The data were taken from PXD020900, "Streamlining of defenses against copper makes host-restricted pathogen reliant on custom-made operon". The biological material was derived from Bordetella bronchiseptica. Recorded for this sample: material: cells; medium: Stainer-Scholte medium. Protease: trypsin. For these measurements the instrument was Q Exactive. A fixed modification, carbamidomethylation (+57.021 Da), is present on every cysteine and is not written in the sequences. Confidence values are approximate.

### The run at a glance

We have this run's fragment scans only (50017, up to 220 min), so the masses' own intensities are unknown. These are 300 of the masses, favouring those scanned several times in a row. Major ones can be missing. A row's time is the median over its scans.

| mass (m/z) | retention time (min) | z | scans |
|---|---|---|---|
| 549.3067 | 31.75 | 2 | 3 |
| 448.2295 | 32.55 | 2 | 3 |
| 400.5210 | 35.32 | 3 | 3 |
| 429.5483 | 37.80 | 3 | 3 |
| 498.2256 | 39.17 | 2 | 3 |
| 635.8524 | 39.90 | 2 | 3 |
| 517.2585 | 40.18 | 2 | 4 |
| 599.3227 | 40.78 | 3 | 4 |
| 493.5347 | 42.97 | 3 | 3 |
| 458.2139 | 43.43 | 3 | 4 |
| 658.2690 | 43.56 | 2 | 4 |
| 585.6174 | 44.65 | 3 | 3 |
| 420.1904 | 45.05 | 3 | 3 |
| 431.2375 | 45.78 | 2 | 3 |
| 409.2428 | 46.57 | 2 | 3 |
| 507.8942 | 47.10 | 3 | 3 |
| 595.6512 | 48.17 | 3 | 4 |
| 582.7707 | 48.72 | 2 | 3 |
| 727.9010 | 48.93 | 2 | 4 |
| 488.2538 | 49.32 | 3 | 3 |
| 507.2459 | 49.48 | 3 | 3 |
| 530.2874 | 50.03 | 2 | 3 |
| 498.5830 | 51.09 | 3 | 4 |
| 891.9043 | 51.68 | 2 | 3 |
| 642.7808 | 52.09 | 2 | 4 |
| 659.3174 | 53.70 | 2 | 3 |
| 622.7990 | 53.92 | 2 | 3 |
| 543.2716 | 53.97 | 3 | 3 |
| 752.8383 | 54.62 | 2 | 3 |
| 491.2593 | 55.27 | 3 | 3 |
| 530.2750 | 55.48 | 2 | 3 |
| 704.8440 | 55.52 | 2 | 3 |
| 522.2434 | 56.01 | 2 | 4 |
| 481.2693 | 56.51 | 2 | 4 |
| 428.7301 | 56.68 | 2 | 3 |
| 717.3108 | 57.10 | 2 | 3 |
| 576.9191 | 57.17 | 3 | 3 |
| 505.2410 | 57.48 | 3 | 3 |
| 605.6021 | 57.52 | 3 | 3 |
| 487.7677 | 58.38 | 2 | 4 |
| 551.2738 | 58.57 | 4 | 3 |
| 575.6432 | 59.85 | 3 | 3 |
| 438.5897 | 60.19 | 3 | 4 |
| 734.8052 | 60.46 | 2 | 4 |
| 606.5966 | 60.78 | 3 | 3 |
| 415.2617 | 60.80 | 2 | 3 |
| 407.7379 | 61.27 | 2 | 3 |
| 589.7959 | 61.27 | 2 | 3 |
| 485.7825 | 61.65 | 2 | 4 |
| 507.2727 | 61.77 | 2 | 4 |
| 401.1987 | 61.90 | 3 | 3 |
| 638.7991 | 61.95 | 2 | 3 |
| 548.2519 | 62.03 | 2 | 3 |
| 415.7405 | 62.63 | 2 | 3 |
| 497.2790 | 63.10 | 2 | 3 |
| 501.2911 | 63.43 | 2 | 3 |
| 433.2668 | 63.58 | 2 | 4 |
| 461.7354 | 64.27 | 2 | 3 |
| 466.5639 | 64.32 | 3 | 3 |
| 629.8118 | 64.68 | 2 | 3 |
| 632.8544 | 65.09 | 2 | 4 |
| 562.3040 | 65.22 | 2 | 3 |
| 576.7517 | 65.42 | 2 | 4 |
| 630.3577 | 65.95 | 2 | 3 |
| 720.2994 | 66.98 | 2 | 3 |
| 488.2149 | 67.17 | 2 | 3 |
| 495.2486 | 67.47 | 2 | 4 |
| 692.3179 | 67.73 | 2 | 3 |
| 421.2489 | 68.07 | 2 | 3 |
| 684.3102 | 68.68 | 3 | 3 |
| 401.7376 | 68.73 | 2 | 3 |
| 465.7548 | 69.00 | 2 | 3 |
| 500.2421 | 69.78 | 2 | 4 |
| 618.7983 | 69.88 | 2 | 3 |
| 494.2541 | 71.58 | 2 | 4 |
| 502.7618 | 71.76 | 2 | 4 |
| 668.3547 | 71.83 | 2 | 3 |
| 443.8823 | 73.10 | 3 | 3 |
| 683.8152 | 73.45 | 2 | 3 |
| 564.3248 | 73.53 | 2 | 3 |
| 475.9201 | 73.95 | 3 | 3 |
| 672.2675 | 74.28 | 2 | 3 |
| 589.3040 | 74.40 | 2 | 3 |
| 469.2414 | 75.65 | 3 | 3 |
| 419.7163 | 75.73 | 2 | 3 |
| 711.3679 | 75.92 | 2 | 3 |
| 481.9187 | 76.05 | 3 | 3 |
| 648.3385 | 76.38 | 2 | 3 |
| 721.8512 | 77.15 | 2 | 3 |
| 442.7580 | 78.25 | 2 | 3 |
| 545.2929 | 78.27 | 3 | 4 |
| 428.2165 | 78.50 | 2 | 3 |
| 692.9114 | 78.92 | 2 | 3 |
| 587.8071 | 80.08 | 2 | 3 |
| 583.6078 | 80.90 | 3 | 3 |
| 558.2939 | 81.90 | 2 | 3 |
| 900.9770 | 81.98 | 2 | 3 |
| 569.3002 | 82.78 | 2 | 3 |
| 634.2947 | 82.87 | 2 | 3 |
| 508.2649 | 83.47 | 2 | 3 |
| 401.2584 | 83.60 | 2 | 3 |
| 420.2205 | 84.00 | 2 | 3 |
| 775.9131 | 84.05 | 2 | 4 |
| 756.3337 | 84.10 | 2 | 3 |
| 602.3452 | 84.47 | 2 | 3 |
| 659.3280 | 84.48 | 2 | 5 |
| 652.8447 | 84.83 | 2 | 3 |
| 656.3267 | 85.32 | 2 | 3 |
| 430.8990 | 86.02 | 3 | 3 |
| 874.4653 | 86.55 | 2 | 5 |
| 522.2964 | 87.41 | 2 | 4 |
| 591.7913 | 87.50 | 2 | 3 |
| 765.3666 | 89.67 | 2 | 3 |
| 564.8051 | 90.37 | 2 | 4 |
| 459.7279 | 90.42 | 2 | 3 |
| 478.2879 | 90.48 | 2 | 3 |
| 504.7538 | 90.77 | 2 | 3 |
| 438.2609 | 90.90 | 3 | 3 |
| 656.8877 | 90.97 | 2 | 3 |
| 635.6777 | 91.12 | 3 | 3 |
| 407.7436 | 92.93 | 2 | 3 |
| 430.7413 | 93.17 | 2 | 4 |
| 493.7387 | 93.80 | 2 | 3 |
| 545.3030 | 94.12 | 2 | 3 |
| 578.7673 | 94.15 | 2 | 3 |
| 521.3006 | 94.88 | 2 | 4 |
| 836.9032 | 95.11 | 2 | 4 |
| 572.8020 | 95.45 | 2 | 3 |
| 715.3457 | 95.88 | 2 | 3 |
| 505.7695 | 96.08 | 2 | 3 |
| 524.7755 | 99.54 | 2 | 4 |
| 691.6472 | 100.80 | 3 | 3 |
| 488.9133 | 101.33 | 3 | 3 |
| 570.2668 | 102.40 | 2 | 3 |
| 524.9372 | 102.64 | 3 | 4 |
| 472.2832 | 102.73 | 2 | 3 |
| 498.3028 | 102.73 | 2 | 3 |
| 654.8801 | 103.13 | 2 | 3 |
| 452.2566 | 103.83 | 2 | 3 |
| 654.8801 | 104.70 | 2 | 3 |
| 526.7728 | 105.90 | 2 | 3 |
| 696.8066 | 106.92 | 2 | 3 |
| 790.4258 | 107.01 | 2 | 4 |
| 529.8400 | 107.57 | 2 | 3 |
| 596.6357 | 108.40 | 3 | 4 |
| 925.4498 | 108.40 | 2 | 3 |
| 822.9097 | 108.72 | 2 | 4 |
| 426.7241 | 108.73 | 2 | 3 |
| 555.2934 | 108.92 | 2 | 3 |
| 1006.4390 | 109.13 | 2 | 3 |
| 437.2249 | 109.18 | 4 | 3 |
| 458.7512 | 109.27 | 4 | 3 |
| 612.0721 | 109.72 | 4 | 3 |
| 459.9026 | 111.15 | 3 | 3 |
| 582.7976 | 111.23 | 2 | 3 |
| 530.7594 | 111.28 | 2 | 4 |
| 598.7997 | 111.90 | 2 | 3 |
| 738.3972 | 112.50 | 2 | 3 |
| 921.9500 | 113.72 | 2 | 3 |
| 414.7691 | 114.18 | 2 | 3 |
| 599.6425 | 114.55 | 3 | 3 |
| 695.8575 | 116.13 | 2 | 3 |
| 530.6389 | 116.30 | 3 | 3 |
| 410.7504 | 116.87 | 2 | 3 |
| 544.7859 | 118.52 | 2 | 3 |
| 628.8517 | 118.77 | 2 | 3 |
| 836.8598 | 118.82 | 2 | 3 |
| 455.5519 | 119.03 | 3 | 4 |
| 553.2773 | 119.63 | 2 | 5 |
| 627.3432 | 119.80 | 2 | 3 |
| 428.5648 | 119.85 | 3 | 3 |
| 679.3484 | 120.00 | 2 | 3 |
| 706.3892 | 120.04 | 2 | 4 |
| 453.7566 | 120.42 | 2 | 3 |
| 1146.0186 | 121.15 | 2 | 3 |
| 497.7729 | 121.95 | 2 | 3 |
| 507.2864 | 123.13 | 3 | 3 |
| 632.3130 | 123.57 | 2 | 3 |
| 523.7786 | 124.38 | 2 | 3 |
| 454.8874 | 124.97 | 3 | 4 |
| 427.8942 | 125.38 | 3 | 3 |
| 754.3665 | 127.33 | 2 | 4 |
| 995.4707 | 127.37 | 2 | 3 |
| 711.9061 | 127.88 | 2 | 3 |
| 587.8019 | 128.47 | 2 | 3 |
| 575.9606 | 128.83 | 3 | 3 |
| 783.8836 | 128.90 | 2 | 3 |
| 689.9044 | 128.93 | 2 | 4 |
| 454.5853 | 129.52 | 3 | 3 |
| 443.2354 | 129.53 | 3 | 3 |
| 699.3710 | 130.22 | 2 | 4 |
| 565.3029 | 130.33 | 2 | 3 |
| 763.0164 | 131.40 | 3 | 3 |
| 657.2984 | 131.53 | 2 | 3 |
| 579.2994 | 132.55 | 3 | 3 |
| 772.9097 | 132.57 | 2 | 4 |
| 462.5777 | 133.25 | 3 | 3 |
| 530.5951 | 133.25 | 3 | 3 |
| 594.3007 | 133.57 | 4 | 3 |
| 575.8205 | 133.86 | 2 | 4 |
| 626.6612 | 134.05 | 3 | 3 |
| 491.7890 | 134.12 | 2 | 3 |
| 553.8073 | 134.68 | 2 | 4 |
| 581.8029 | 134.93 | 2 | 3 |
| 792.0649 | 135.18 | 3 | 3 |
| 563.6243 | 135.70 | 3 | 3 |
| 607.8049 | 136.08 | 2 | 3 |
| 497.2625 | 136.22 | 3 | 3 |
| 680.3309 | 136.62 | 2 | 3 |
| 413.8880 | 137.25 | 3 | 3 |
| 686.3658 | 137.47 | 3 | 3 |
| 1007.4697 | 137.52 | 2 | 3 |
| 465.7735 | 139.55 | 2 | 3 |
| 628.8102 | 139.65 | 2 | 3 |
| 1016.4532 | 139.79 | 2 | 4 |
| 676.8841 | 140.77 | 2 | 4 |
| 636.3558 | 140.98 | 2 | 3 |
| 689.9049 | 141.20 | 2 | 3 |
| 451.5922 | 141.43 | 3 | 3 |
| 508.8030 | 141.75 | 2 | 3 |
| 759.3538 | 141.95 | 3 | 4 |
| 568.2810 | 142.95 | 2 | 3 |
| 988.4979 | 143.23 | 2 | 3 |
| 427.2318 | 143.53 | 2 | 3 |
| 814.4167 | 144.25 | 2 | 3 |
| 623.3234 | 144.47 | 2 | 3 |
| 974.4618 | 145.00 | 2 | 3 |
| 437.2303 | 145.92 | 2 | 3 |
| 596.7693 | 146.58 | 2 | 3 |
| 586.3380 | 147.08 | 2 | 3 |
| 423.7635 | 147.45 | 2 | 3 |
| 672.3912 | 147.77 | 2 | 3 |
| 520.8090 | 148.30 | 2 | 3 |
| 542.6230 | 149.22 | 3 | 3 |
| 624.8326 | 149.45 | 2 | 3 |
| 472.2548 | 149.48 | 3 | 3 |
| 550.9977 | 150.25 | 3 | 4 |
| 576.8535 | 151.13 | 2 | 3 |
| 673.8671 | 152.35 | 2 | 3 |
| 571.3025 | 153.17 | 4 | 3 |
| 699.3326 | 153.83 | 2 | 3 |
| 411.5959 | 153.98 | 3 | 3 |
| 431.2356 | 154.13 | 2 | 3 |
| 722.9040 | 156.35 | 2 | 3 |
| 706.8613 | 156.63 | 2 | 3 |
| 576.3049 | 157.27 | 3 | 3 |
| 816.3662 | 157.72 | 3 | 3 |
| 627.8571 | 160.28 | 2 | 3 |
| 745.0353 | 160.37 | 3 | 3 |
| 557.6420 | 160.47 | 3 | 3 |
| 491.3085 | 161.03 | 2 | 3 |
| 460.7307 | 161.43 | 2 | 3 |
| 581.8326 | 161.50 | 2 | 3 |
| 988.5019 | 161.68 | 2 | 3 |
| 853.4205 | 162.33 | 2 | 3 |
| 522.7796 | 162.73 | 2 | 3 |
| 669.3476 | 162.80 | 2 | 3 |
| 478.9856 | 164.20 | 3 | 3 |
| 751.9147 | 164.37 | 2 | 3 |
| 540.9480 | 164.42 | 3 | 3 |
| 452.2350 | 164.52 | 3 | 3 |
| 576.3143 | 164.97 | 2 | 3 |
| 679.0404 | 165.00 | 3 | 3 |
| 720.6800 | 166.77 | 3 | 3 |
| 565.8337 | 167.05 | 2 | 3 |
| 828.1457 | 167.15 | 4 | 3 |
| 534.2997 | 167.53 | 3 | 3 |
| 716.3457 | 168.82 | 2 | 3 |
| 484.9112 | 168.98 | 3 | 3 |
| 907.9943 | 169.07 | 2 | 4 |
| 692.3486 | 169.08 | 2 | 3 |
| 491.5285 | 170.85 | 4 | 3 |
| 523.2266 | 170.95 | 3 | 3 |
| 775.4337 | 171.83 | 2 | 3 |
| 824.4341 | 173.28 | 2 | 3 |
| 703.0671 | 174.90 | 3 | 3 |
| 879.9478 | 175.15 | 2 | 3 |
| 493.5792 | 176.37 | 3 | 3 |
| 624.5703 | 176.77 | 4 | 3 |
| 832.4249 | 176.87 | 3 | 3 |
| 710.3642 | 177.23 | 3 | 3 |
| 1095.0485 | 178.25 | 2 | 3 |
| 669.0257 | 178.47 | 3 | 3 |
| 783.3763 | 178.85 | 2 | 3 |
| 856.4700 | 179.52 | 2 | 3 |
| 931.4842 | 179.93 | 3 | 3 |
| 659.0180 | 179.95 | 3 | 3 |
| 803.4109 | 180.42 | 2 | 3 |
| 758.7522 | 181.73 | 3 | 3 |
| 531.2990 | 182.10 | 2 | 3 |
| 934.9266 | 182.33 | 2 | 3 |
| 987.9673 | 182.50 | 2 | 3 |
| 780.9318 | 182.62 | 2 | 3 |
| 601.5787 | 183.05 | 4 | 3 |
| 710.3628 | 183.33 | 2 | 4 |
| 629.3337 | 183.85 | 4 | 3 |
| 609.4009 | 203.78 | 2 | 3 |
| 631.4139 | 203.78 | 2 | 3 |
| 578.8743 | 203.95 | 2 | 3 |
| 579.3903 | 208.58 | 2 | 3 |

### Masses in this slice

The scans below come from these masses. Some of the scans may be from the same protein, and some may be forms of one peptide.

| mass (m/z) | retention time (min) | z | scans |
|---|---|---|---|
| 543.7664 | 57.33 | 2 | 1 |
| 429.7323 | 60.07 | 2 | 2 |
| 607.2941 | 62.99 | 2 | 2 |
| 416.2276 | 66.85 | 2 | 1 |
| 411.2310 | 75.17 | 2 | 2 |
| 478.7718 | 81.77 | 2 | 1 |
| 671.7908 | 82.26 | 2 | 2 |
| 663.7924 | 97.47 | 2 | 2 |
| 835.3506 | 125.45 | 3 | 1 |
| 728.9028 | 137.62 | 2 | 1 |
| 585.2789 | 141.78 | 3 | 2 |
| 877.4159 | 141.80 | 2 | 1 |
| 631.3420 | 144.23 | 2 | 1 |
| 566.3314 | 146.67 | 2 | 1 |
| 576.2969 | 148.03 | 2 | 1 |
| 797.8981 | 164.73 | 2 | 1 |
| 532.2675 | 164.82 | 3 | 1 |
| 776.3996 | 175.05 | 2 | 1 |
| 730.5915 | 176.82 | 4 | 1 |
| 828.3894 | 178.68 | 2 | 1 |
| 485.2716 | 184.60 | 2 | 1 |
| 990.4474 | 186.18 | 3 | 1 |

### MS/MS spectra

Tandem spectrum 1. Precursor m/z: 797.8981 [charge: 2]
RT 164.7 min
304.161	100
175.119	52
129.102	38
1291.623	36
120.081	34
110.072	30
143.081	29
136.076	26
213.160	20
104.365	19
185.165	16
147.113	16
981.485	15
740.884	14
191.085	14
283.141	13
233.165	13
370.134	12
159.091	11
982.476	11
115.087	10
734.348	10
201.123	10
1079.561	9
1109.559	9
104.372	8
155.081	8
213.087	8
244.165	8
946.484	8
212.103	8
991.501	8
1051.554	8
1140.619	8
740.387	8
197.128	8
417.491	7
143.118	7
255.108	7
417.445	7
Matches:
- DRDVYLVFAPDER [99%]
Assigned peaks: 120.08 (immonium F); 136.08 (immonium Y); 175.12 (y1); 185.17 (internal LV-CO); 213.09 (internal PD); 213.16 (internal LV); 255.11 (b2-NH3); 304.16 (y2); 370.13 (b3-NH3); 734.35 (y6); 740.39 (y12²⁺); 946.48 (y8); 991.50 (b8-NH3); 1051.55 (a9); 1079.56 (b9); 1109.56 (y9); 1291.62 (b11)

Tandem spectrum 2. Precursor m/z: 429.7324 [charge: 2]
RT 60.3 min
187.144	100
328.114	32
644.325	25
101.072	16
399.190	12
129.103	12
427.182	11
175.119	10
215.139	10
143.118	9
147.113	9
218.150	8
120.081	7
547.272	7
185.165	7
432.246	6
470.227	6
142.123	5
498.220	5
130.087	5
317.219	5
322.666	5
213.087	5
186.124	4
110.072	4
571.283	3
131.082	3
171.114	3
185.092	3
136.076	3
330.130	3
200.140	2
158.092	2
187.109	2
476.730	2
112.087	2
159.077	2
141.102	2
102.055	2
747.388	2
Matches:
- TLPDDVAK [99%]
Assigned peaks: 129.10 (y1-H2O); 130.09 (y1-NH3); 143.12 (internal VA-CO); 147.11 (y1); 171.11 (internal VA); 185.09 (internal PD-CO); 187.14 (a2); 200.14 (y2-H2O); 213.09 (internal PD); 215.14 (b2); 218.15 (y2); 317.22 (y3); 322.67 (y6²⁺); 328.11 (internal PDD); 330.13 (internal DDV); 427.18 (internal PDDV); 432.25 (y4); 498.22 (internal PDDVA); 547.27 (y5); 644.33 (y6)

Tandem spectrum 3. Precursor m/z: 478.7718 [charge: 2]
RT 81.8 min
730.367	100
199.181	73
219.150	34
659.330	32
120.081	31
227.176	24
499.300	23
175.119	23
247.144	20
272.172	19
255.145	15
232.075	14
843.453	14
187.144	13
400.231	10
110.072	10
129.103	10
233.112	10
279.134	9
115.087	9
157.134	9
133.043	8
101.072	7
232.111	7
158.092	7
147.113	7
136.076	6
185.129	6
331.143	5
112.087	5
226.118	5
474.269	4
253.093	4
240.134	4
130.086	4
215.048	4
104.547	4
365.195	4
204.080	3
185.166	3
Matches:
- LLACVQPR [99%]
Assigned peaks: 101.07 (immonium Q); 112.09 (immonium R-NH3); 133.04 (immonium C(cam)); 157.13 (internal LA-CO); 158.09 (y1-NH3); 175.12 (y1); 185.13 (internal LA); 199.18 (a2); 204.08 (internal AC-CO); 226.12 (internal QP); 227.18 (b2); 232.08 (internal AC); 255.15 (y2-NH3); 272.17 (y2); 331.14 (internal ACV); 400.23 (y3); 499.30 (y4); 659.33 (y5); 730.37 (y6); 843.45 (y7)

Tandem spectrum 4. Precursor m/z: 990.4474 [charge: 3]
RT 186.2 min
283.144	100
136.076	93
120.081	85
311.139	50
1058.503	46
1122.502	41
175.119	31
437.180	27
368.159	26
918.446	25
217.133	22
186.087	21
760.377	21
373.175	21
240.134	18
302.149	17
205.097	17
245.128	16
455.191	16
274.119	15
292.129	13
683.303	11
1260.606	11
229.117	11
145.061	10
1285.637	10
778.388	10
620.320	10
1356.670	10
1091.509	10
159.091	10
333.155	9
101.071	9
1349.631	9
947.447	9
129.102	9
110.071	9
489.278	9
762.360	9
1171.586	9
Matches: not identified

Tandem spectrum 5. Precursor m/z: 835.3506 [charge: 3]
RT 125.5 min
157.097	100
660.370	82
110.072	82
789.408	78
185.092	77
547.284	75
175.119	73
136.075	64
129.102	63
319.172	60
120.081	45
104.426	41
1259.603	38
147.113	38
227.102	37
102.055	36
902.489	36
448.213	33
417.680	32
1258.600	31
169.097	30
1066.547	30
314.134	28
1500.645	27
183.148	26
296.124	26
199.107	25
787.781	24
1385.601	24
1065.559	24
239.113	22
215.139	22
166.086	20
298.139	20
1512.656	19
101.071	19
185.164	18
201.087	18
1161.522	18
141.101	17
Matches:
- SPEGEEHTHDCCYLEIVEGSR [99%]
Assigned peaks: 102.06 (immonium E); 110.07 (immonium H); 136.08 (immonium Y); 157.10 (a2); 175.12 (y1); 185.09 (b2); 199.11 (internal PE-CO); 227.10 (internal PE); 239.11 (internal HT); 296.12 (b3-H2O); 314.13 (b3); 319.17 (y3); 448.21 (y4); 547.28 (y5); 660.37 (y6); 789.41 (y7); 902.49 (y8); 1065.56 (y9); 1500.65 (y12)

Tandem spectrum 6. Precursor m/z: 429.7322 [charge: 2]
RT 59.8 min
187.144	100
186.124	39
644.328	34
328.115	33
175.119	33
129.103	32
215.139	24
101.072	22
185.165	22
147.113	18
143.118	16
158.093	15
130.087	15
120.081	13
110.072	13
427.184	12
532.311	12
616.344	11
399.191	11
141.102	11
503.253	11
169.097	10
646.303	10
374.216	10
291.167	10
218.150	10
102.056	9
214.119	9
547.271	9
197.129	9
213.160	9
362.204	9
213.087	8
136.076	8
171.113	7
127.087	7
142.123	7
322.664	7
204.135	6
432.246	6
The same precursor as scan 2. Recurring here: that scan's b2, y1, y2, y4, y5, y6 and y6²⁺.
Matches:
- TLPDDVAK [99%]
Assigned peaks: 129.10 (y1-H2O); 130.09 (y1-NH3); 147.11 (y1); 187.14 (a2); 197.13 (b2-H2O); 215.14 (b2); 218.15 (y2); 322.66 (y6²⁺); 328.12 (internal PDD); 427.18 (internal PDDV); 432.25 (y4); 547.27 (y5); 644.33 (y6)

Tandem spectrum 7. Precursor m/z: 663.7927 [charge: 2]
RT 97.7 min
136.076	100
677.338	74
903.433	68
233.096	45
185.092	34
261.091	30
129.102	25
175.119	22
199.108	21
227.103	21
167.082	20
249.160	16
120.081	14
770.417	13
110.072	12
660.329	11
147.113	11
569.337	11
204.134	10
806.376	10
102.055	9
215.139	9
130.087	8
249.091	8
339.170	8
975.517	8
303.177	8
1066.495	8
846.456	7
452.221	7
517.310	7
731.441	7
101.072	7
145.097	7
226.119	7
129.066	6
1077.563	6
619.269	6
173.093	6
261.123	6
Matches:
- EMYPEPQNYR [99%]
Assigned peaks: 101.07 (immonium Q); 102.06 (a1); 136.08 (immonium Y); 175.12 (y1); 199.11 (internal PE-CO); 226.12 (internal PQ); 227.10 (internal PE); 233.10 (a2); 261.09 (b2); 261.12 (internal YP); 339.17 (y5²⁺); 452.22 (y3); 677.34 (y5); 806.38 (y6); 903.43 (y7); 1066.50 (y8)
Further peaks fit a co-eluting peptide: M(ox)TTEDTLTIAGR (2+, m/z 662.82): 249.09 (b2); 303.18 (y3); 517.31 (y5); 731.44 (y7); 975.52 (y9)

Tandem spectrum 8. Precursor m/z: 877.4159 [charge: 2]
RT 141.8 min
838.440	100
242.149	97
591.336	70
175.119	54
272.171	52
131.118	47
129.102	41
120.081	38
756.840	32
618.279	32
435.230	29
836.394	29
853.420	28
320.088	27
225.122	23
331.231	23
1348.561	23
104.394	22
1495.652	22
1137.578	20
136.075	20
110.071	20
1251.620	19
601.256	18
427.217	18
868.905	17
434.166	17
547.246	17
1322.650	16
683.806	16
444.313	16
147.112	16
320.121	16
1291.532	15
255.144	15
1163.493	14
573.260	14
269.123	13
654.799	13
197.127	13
Matches:
- LQFGPNEDFDRYPR [99%]
Assigned peaks: 120.08 (immonium F); 136.08 (immonium Y); 175.12 (y1); 225.12 (b2-NH3); 242.15 (b2); 255.14 (y2-NH3); 269.12 (internal GPN); 272.17 (y2); 435.23 (y3); 591.34 (y4); 654.80 (y10²⁺); 756.84 (y12²⁺); 836.39 (y6-NH3); 853.42 (y6); 868.91 (prec-NH3²⁺); 1163.49 (b10); 1495.65 (y12-NH3)
Further peaks fit a co-eluting peptide: GDM(ox)LANGELPPEAATPR (2+, m/z 877.92): 320.09 (b3); 838.44 (y8); 1137.58 (y11); 1251.62 (y12)

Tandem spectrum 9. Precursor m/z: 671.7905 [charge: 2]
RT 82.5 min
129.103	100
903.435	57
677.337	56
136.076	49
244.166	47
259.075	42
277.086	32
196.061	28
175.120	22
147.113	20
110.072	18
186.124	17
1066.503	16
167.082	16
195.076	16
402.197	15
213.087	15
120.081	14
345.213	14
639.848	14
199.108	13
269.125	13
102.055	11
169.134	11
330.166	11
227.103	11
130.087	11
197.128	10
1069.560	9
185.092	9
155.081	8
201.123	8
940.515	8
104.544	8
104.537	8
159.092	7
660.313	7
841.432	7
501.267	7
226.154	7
Compared with scan 7, this peptide measures about 16.00 Da heavier. Shared peaks include scan 7's y1, y5, y7 and y8. Moved by the same mass: that scan's b2 to 277.09.
Matches:
- EM(ox)YPEPQNYR [90%]
Assigned peaks: 102.06 (a1); 136.08 (immonium Y); 175.12 (y1); 213.09 (b2-CH4SO); 259.08 (b2-H2O); 277.09 (b2); 660.31 (y5-NH3); 677.34 (y5); 903.44 (y7); 1066.50 (y8)
Further peaks fit a co-eluting peptide: SGKEVFYSVTPK (2+, m/z 671.36): 147.11 (y1); 244.17 (y2); 345.21 (y3); 402.20 (b4); 501.27 (b5); 940.52 (y8); 1069.56 (y9)

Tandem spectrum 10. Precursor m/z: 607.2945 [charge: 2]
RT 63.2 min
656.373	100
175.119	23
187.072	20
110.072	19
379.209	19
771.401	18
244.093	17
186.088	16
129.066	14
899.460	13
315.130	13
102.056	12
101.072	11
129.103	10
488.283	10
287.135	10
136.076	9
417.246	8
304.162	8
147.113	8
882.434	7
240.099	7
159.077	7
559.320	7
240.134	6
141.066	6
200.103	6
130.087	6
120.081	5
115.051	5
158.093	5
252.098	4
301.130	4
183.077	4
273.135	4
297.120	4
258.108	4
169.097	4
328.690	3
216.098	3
Matches:
- AGGEQDPAALER [99%]
Assigned peaks: 101.07 (a2); 102.06 (immonium E); 115.05 (internal GG); 129.07 (b2); 158.09 (a3); 159.08 (internal GE-CO); 169.10 (internal PA); 175.12 (y1); 186.09 (b3); 187.07 (internal GE); 216.10 (internal QD-CO); 240.10 (internal EQ-H2O); 240.13 (internal PAA); 244.09 (internal QD); 258.11 (internal EQ); 287.14 (y2-NH3); 297.12 (b4-H2O); 304.16 (y2); 315.13 (b4); 328.69 (y6²⁺); 417.25 (y3); 488.28 (y4); 559.32 (y5); 656.37 (y6); 771.40 (y7); 882.43 (y8-NH3); 899.46 (y8)

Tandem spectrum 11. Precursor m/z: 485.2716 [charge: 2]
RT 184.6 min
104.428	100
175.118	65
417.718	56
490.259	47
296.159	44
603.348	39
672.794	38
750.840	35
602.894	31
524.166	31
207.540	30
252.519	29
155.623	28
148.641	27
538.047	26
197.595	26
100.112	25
Matches:
- (pyro)-QALALSIDR [85%]
- another sequence or form [15%]
Assigned peaks: 175.12 (y1); 296.16 (b3); 490.26 (y4); 603.35 (y5)

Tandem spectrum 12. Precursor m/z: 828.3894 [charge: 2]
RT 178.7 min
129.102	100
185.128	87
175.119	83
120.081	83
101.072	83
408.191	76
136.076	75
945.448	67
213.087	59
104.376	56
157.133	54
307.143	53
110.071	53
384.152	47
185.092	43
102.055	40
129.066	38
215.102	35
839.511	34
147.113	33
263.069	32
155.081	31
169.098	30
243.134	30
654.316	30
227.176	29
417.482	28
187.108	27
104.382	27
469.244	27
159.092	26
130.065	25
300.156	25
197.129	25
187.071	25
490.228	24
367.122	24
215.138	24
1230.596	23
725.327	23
Matches:
- VDPDGNIYQFVTCK [90%]
Assigned peaks: 101.07 (immonium Q); 120.08 (immonium F); 129.10 (y1-H2O); 136.08 (immonium Y); 147.11 (y1); 187.11 (a2); 215.10 (b2); 307.14 (y2); 384.15 (internal PDGN); 408.19 (y3); 490.23 (y4-NH3); 945.45 (y7)

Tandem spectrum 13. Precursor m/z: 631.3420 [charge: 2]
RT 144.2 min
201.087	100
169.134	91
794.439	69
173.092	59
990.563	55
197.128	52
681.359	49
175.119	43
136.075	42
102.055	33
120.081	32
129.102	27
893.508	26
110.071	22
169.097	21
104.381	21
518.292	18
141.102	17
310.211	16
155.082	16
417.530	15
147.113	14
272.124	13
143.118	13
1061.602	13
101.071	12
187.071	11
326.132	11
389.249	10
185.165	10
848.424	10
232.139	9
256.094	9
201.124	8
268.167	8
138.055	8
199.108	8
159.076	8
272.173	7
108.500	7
Matches:
- AEAPVLYETLR [99%]
Assigned peaks: 102.06 (immonium E); 136.08 (immonium Y); 141.10 (internal AP-CO); 169.10 (internal AP); 169.13 (internal PV-CO); 173.09 (a2); 175.12 (y1); 197.13 (internal PV); 201.09 (b2); 268.17 (internal APV); 272.12 (b3); 310.21 (internal PVL); 389.25 (y3); 518.29 (y4); 681.36 (y5); 794.44 (y6); 893.51 (y7); 990.56 (y8); 1061.60 (y9)

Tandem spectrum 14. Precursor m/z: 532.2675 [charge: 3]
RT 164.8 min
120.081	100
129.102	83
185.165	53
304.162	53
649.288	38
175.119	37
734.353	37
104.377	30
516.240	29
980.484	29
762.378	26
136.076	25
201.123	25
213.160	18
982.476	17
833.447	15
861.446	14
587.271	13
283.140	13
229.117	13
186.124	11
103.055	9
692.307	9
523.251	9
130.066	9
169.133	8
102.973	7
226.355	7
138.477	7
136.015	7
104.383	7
Same neutral mass as scan 1, in a different charge state and at about the same time. The peaks in common include that scan's y1, y2 and y6.
Matches:
- DRDVYLVFAPDER [99%]
Assigned peaks: 120.08 (immonium F); 136.08 (immonium Y); 175.12 (y1); 185.17 (internal LV-CO); 213.16 (internal LV); 304.16 (y2); 516.24 (y4); 587.27 (y5); 649.29 (b5); 734.35 (y6); 762.38 (b6); 833.45 (a7); 861.45 (b7)

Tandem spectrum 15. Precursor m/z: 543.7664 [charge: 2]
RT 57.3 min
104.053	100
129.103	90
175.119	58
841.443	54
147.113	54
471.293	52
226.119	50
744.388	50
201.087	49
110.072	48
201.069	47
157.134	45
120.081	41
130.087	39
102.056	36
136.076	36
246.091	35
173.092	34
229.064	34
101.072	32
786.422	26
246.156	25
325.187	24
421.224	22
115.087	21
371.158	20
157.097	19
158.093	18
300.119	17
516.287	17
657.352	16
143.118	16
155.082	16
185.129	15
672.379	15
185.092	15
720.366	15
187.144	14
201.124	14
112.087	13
Matches:
- MNPSDAPQVK [99%]
Assigned peaks: 101.07 (immonium Q); 104.05 (immonium M); 129.10 (y1-H2O); 130.09 (y1-NH3); 147.11 (y1); 229.06 (b2-NH3); 246.09 (b2); 300.12 (internal PSD); 325.19 (internal PQV); 371.16 (internal PSDA); 421.22 (y8²⁺); 471.29 (y4); 657.35 (y6); 744.39 (y7); 841.44 (y8)

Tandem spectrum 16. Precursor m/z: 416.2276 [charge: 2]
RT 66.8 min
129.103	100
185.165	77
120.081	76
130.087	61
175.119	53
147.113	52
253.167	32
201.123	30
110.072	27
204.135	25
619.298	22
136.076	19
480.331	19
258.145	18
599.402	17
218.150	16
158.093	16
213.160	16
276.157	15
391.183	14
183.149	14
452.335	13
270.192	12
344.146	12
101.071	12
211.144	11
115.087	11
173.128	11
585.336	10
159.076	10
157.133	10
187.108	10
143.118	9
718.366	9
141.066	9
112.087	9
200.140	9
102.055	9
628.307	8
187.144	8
Matches:
- LVDIDEK [99%]
Assigned peaks: 102.06 (immonium E); 129.10 (y1-H2O); 130.09 (y1-NH3); 147.11 (y1); 185.17 (a2); 213.16 (b2); 258.15 (y2-H2O); 276.16 (y2); 344.15 (internal DID); 391.18 (y3); 619.30 (y5); 718.37 (y6)

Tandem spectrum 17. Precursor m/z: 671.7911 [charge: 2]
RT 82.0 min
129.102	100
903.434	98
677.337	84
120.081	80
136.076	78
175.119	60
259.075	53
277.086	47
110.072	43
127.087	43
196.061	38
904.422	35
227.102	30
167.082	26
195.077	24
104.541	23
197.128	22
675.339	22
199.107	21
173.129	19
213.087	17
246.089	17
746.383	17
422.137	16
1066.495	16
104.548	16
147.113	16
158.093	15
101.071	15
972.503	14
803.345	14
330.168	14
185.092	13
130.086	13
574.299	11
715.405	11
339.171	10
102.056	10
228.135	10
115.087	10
The same precursor as scan 9. The peaks in common include scan 9's b2, y1, y5, y7 and y8.
Matches:
- EM(ox)YPEPQNYR [90%]
Assigned peaks: 101.07 (immonium Q); 102.06 (a1); 136.08 (immonium Y); 158.09 (y1-NH3); 175.12 (y1); 213.09 (b2-CH4SO); 259.08 (b2-H2O); 277.09 (b2); 339.17 (y5²⁺); 422.14 (b3-H2O); 677.34 (y5); 903.43 (y7); 1066.50 (y8)

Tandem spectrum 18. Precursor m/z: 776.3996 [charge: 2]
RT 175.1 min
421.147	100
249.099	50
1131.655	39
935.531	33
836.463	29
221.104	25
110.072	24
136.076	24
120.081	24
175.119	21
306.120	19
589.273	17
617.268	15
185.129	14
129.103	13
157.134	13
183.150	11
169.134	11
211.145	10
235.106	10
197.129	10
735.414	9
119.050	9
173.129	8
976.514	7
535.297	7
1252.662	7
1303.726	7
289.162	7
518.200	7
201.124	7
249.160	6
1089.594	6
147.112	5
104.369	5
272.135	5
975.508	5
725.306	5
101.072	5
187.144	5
Matches:
- (pyro)-QHGDPVVTSIFVNR [99%]
Assigned peaks: 101.07 (immonium Q); 110.07 (immonium H); 120.08 (immonium F); 169.13 (internal PV-CO); 173.13 (internal VT-CO); 175.12 (y1); 197.13 (internal PV); 201.12 (internal VT); 221.10 (a2); 249.10 (b2); 272.14 (y2-NH3); 289.16 (y2); 306.12 (b3); 421.15 (b4); 518.20 (b5); 535.30 (y4); 589.27 (a6); 617.27 (b6); 735.41 (y6); 836.46 (y7); 935.53 (y8); 1131.66 (y10)

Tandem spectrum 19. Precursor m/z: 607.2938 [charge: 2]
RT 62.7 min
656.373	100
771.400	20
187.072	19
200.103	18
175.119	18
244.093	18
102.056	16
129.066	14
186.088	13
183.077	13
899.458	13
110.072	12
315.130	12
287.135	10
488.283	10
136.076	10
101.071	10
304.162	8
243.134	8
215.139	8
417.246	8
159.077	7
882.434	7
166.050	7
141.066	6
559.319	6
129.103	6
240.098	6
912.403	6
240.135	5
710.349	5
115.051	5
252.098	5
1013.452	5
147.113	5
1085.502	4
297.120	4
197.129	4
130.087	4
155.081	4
Same precursor as scan 10. The peaks in common include scan 10's y1, y2, y3, y4, y5, y6, y7 and y8.
Matches:
- AGGEQDPAALER [99%]
Assigned peaks: 101.07 (a2); 102.06 (immonium E); 115.05 (internal GG); 129.07 (b2); 159.08 (internal GE-CO); 175.12 (y1); 186.09 (b3); 187.07 (internal GE); 215.14 (internal LE-CO); 240.14 (internal PAA); 243.13 (internal LE); 244.09 (internal QD); 287.14 (y2-NH3); 297.12 (b4-H2O); 304.16 (y2); 315.13 (b4); 417.25 (y3); 488.28 (y4); 559.32 (y5); 656.37 (y6); 771.40 (y7); 882.43 (y8-NH3); 899.46 (y8)

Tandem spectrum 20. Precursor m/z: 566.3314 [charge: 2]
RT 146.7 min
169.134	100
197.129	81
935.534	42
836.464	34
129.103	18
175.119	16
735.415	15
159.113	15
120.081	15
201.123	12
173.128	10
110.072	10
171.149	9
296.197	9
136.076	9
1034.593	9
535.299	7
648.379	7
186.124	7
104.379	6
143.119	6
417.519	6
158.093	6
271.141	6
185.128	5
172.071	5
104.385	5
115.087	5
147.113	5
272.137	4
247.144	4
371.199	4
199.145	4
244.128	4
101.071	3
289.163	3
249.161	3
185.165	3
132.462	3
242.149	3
Compared with scan 18, the neutral mass is about 420.14 Da lighter. Recurring here: scan 18's y1, y2, y4, y6, y7 and y8. Moved by the same mass: scan 18's b6 to 197.13 (b2 here).
Matches:
- PVVTSIFVNR [99%]
Assigned peaks: 120.08 (immonium F); 158.09 (y1-NH3); 169.13 (a2); 171.15 (internal VV-CO); 173.13 (internal VT-CO); 175.12 (y1); 197.13 (b2); 199.15 (internal VV); 201.12 (internal VT); 247.14 (internal FV); 272.14 (y2-NH3); 289.16 (y2); 296.20 (b3); 535.30 (y4); 648.38 (y5); 735.42 (y6); 836.46 (y7); 935.53 (y8); 1034.59 (y9)

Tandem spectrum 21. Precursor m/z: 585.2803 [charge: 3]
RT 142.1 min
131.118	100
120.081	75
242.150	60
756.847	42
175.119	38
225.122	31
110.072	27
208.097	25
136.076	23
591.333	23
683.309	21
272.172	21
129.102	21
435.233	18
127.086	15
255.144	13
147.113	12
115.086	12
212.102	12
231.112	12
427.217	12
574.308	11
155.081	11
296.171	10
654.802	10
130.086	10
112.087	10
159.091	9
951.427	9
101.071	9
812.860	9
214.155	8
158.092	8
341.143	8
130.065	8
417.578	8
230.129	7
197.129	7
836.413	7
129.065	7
The same neutral mass as scan 8, at another charge and at about the same time. Recurring here: scan 8's b2, y1, y2, y3, y4, y10²⁺ and y12²⁺.
Matches:
- LQFGPNEDFDRYPR [99%]
Assigned peaks: 101.07 (immonium Q); 112.09 (immonium R-NH3); 120.08 (immonium F); 127.09 (internal GP-CO); 136.08 (immonium Y); 155.08 (internal GP); 158.09 (y1-NH3); 175.12 (y1); 212.10 (internal PN); 214.16 (a2); 225.12 (b2-NH3); 242.15 (b2); 255.14 (y2-NH3); 272.17 (y2); 296.17 (y4²⁺); 341.14 (internal PNE); 427.22 (y6²⁺); 435.23 (y3); 574.31 (y4-NH3); 591.33 (y4); 654.80 (y10²⁺); 683.31 (y11²⁺); 756.85 (y12²⁺); 836.41 (y6-NH3); 951.43 (y7-NH3)

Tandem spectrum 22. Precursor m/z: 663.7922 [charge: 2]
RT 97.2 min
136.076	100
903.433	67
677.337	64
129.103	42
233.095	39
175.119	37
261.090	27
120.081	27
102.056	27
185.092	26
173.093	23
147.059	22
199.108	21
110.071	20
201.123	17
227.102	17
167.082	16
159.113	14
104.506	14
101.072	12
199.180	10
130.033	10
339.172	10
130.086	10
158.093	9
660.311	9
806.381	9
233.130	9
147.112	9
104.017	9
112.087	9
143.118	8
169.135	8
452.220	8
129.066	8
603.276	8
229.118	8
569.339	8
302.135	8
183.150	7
Same precursor as scan 7. The peaks in common include scan 7's b2, y1, y5, y5²⁺, y6 and y7.
Matches:
- EMYPEPQNYR [99%]
Assigned peaks: 101.07 (immonium Q); 102.06 (a1); 112.09 (immonium R-NH3); 136.08 (immonium Y); 158.09 (y1-NH3); 175.12 (y1); 199.11 (internal PE-CO); 227.10 (internal PE); 233.10 (a2); 261.09 (b2); 339.17 (y5²⁺); 660.31 (y5-NH3); 677.34 (y5); 806.38 (y6); 903.43 (y7)

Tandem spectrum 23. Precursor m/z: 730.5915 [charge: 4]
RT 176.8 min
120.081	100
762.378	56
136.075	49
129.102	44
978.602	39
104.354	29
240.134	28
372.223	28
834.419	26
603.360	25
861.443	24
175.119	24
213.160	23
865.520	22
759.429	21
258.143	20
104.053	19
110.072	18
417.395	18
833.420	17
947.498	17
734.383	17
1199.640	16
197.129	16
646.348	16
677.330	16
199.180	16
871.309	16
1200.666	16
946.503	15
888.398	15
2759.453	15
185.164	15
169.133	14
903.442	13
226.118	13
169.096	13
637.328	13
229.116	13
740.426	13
Matches:
- DRDVYLVFAPDEREM(ox)YPEPQNYR at M+1 [60%]
- another sequence or form [40%]
Assigned peaks: 104.05 (immonium M); 120.08 (immonium F); 136.08 (immonium Y); 175.12 (y1); 677.33 (y5); 734.38 (a6); 762.38 (b6); 861.44 (b7); 903.44 (y7)

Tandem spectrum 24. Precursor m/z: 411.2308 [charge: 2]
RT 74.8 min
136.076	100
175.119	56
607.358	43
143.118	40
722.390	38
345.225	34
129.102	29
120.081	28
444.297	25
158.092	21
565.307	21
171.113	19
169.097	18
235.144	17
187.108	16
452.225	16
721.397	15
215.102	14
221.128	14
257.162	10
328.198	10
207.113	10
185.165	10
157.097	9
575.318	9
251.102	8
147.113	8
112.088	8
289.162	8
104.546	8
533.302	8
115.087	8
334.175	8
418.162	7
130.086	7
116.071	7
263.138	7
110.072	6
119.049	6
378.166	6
Matches:
- VDYVAVR [90%]
Assigned peaks: 112.09 (immonium R-NH3); 136.08 (immonium Y); 143.12 (internal VA-CO); 158.09 (y1-NH3); 171.11 (internal VA); 175.12 (y1); 187.11 (a2); 215.10 (b2); 235.14 (internal YV-CO); 257.16 (y2-NH3); 263.14 (internal YV); 328.20 (y3-NH3); 334.18 (internal YVA); 345.23 (y3); 378.17 (b3); 444.30 (y4); 607.36 (y5); 722.39 (y6)

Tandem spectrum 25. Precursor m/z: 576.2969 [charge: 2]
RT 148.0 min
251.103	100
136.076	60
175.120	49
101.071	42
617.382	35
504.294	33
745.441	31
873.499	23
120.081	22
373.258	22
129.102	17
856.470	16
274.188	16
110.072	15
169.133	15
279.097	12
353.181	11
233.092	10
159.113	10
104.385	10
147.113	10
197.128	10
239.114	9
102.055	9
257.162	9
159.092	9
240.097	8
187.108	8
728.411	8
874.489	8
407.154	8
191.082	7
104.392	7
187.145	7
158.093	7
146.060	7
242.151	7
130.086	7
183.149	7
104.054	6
Matches:
- DYQQLMVVR [99%]
Assigned peaks: 101.07 (immonium Q); 104.05 (immonium M); 136.08 (immonium Y); 158.09 (y1-NH3); 175.12 (y1); 242.15 (internal QL); 251.10 (a2); 257.16 (y2-NH3); 274.19 (y2); 279.10 (b2); 373.26 (y3); 407.15 (b3); 504.29 (y4); 617.38 (y5); 728.41 (y6-NH3); 745.44 (y6); 856.47 (y7-NH3); 873.50 (y7)

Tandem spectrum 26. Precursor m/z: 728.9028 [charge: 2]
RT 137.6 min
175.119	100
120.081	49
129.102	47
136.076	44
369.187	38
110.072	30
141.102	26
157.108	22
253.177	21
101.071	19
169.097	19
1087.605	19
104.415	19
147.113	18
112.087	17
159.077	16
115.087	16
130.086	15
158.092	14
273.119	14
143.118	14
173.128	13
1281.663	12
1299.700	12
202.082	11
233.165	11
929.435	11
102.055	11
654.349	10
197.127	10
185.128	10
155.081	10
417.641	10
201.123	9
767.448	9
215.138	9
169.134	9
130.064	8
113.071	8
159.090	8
Matches:
- RPDATLLAQLSDR at M+1 [80%]
- another sequence or form [20%]
Assigned peaks: 101.07 (immonium Q); 112.09 (immonium R-NH3); 157.11 (y1-H2O); 158.09 (y1-NH3); 175.12 (y1); 273.12 (y2-NH3); 369.19 (b3); 654.35 (b6); 767.45 (b7); 1087.61 (y10); 1281.66 (b12); 1299.70 (y12)

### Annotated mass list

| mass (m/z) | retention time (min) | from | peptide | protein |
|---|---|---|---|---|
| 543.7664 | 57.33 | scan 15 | MNPSDAPQVK | ABC transporter, substrate-binding protein, family 5 (A0ABR4RG66) |
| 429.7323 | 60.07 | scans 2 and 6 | TLPDDVAK | panC |
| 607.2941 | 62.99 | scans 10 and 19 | AGGEQDPAALER | panC |
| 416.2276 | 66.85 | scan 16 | LVDIDEK | ABC transporter, substrate-binding protein, family 5 (A0ABR4RG66) |
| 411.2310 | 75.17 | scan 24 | VDYVAVR | panC |
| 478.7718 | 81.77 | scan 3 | LLACVQPR | panC |
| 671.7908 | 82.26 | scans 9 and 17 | EM(ox)YPEPQNYR | panC |
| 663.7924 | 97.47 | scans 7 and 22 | EMYPEPQNYR | panC |
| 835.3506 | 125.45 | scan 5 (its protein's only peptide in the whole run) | SPEGEEHTHDCCYLEIVEGSR | N-acetyltransferase YedL (A0ABR4RI04) (rests on one peptide) |
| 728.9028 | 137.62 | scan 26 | RPDATLLAQLSDR at M+1 (uncertain) | ABC transporter, substrate-binding protein, family 5 (A0ABR4RG66), if the peptide is right |
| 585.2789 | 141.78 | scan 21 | LQFGPNEDFDRYPR | panC |
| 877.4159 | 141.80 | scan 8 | LQFGPNEDFDRYPR | panC |
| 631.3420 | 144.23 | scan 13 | AEAPVLYETLR | panC |
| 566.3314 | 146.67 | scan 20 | PVVTSIFVNR | panC |
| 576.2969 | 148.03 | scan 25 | DYQQLMVVR | panC |
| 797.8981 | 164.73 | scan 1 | DRDVYLVFAPDER | panC |
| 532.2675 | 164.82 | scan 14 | DRDVYLVFAPDER | panC |
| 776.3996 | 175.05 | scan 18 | (pyro)-QHGDPVVTSIFVNR | panC |
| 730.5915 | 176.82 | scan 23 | DRDVYLVFAPDEREM(ox)YPEPQNYR at M+1 (uncertain) | panC, if the peptide is right |
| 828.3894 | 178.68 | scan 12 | VDPDGNIYQFVTCK | ABC transporter, substrate-binding protein, family 5 (A0ABR4RG66) |
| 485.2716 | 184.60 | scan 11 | (pyro)-QALALSIDR | ABC transporter, substrate-binding protein, family 5 (A0ABR4RG66) |
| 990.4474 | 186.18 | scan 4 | unknown | - |

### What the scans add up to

- Scans 1, 2, 3, 6, 7, 8, 9, 10, 13, 14, 17, 18, 19, 20, 21, 22, 24 and 25: 11 peptides of Pantothenate synthetase (panC, Q7WF42). These scans cover residues 42-77, 81-103, 133-140, 148-156, 195-205, 212-223 and 236-242 of its 280 residues. Scan 23 may belong here too.
- Scans 11, 12, 15 and 16: 4 peptides of ABC transporter, substrate-binding protein, family 5 (L490_2316, A0ABR4RG66). These scans cover residues 60-66, 241-250, 290-298 and 410-423 of its 505 residues. Scan 26 may belong here too.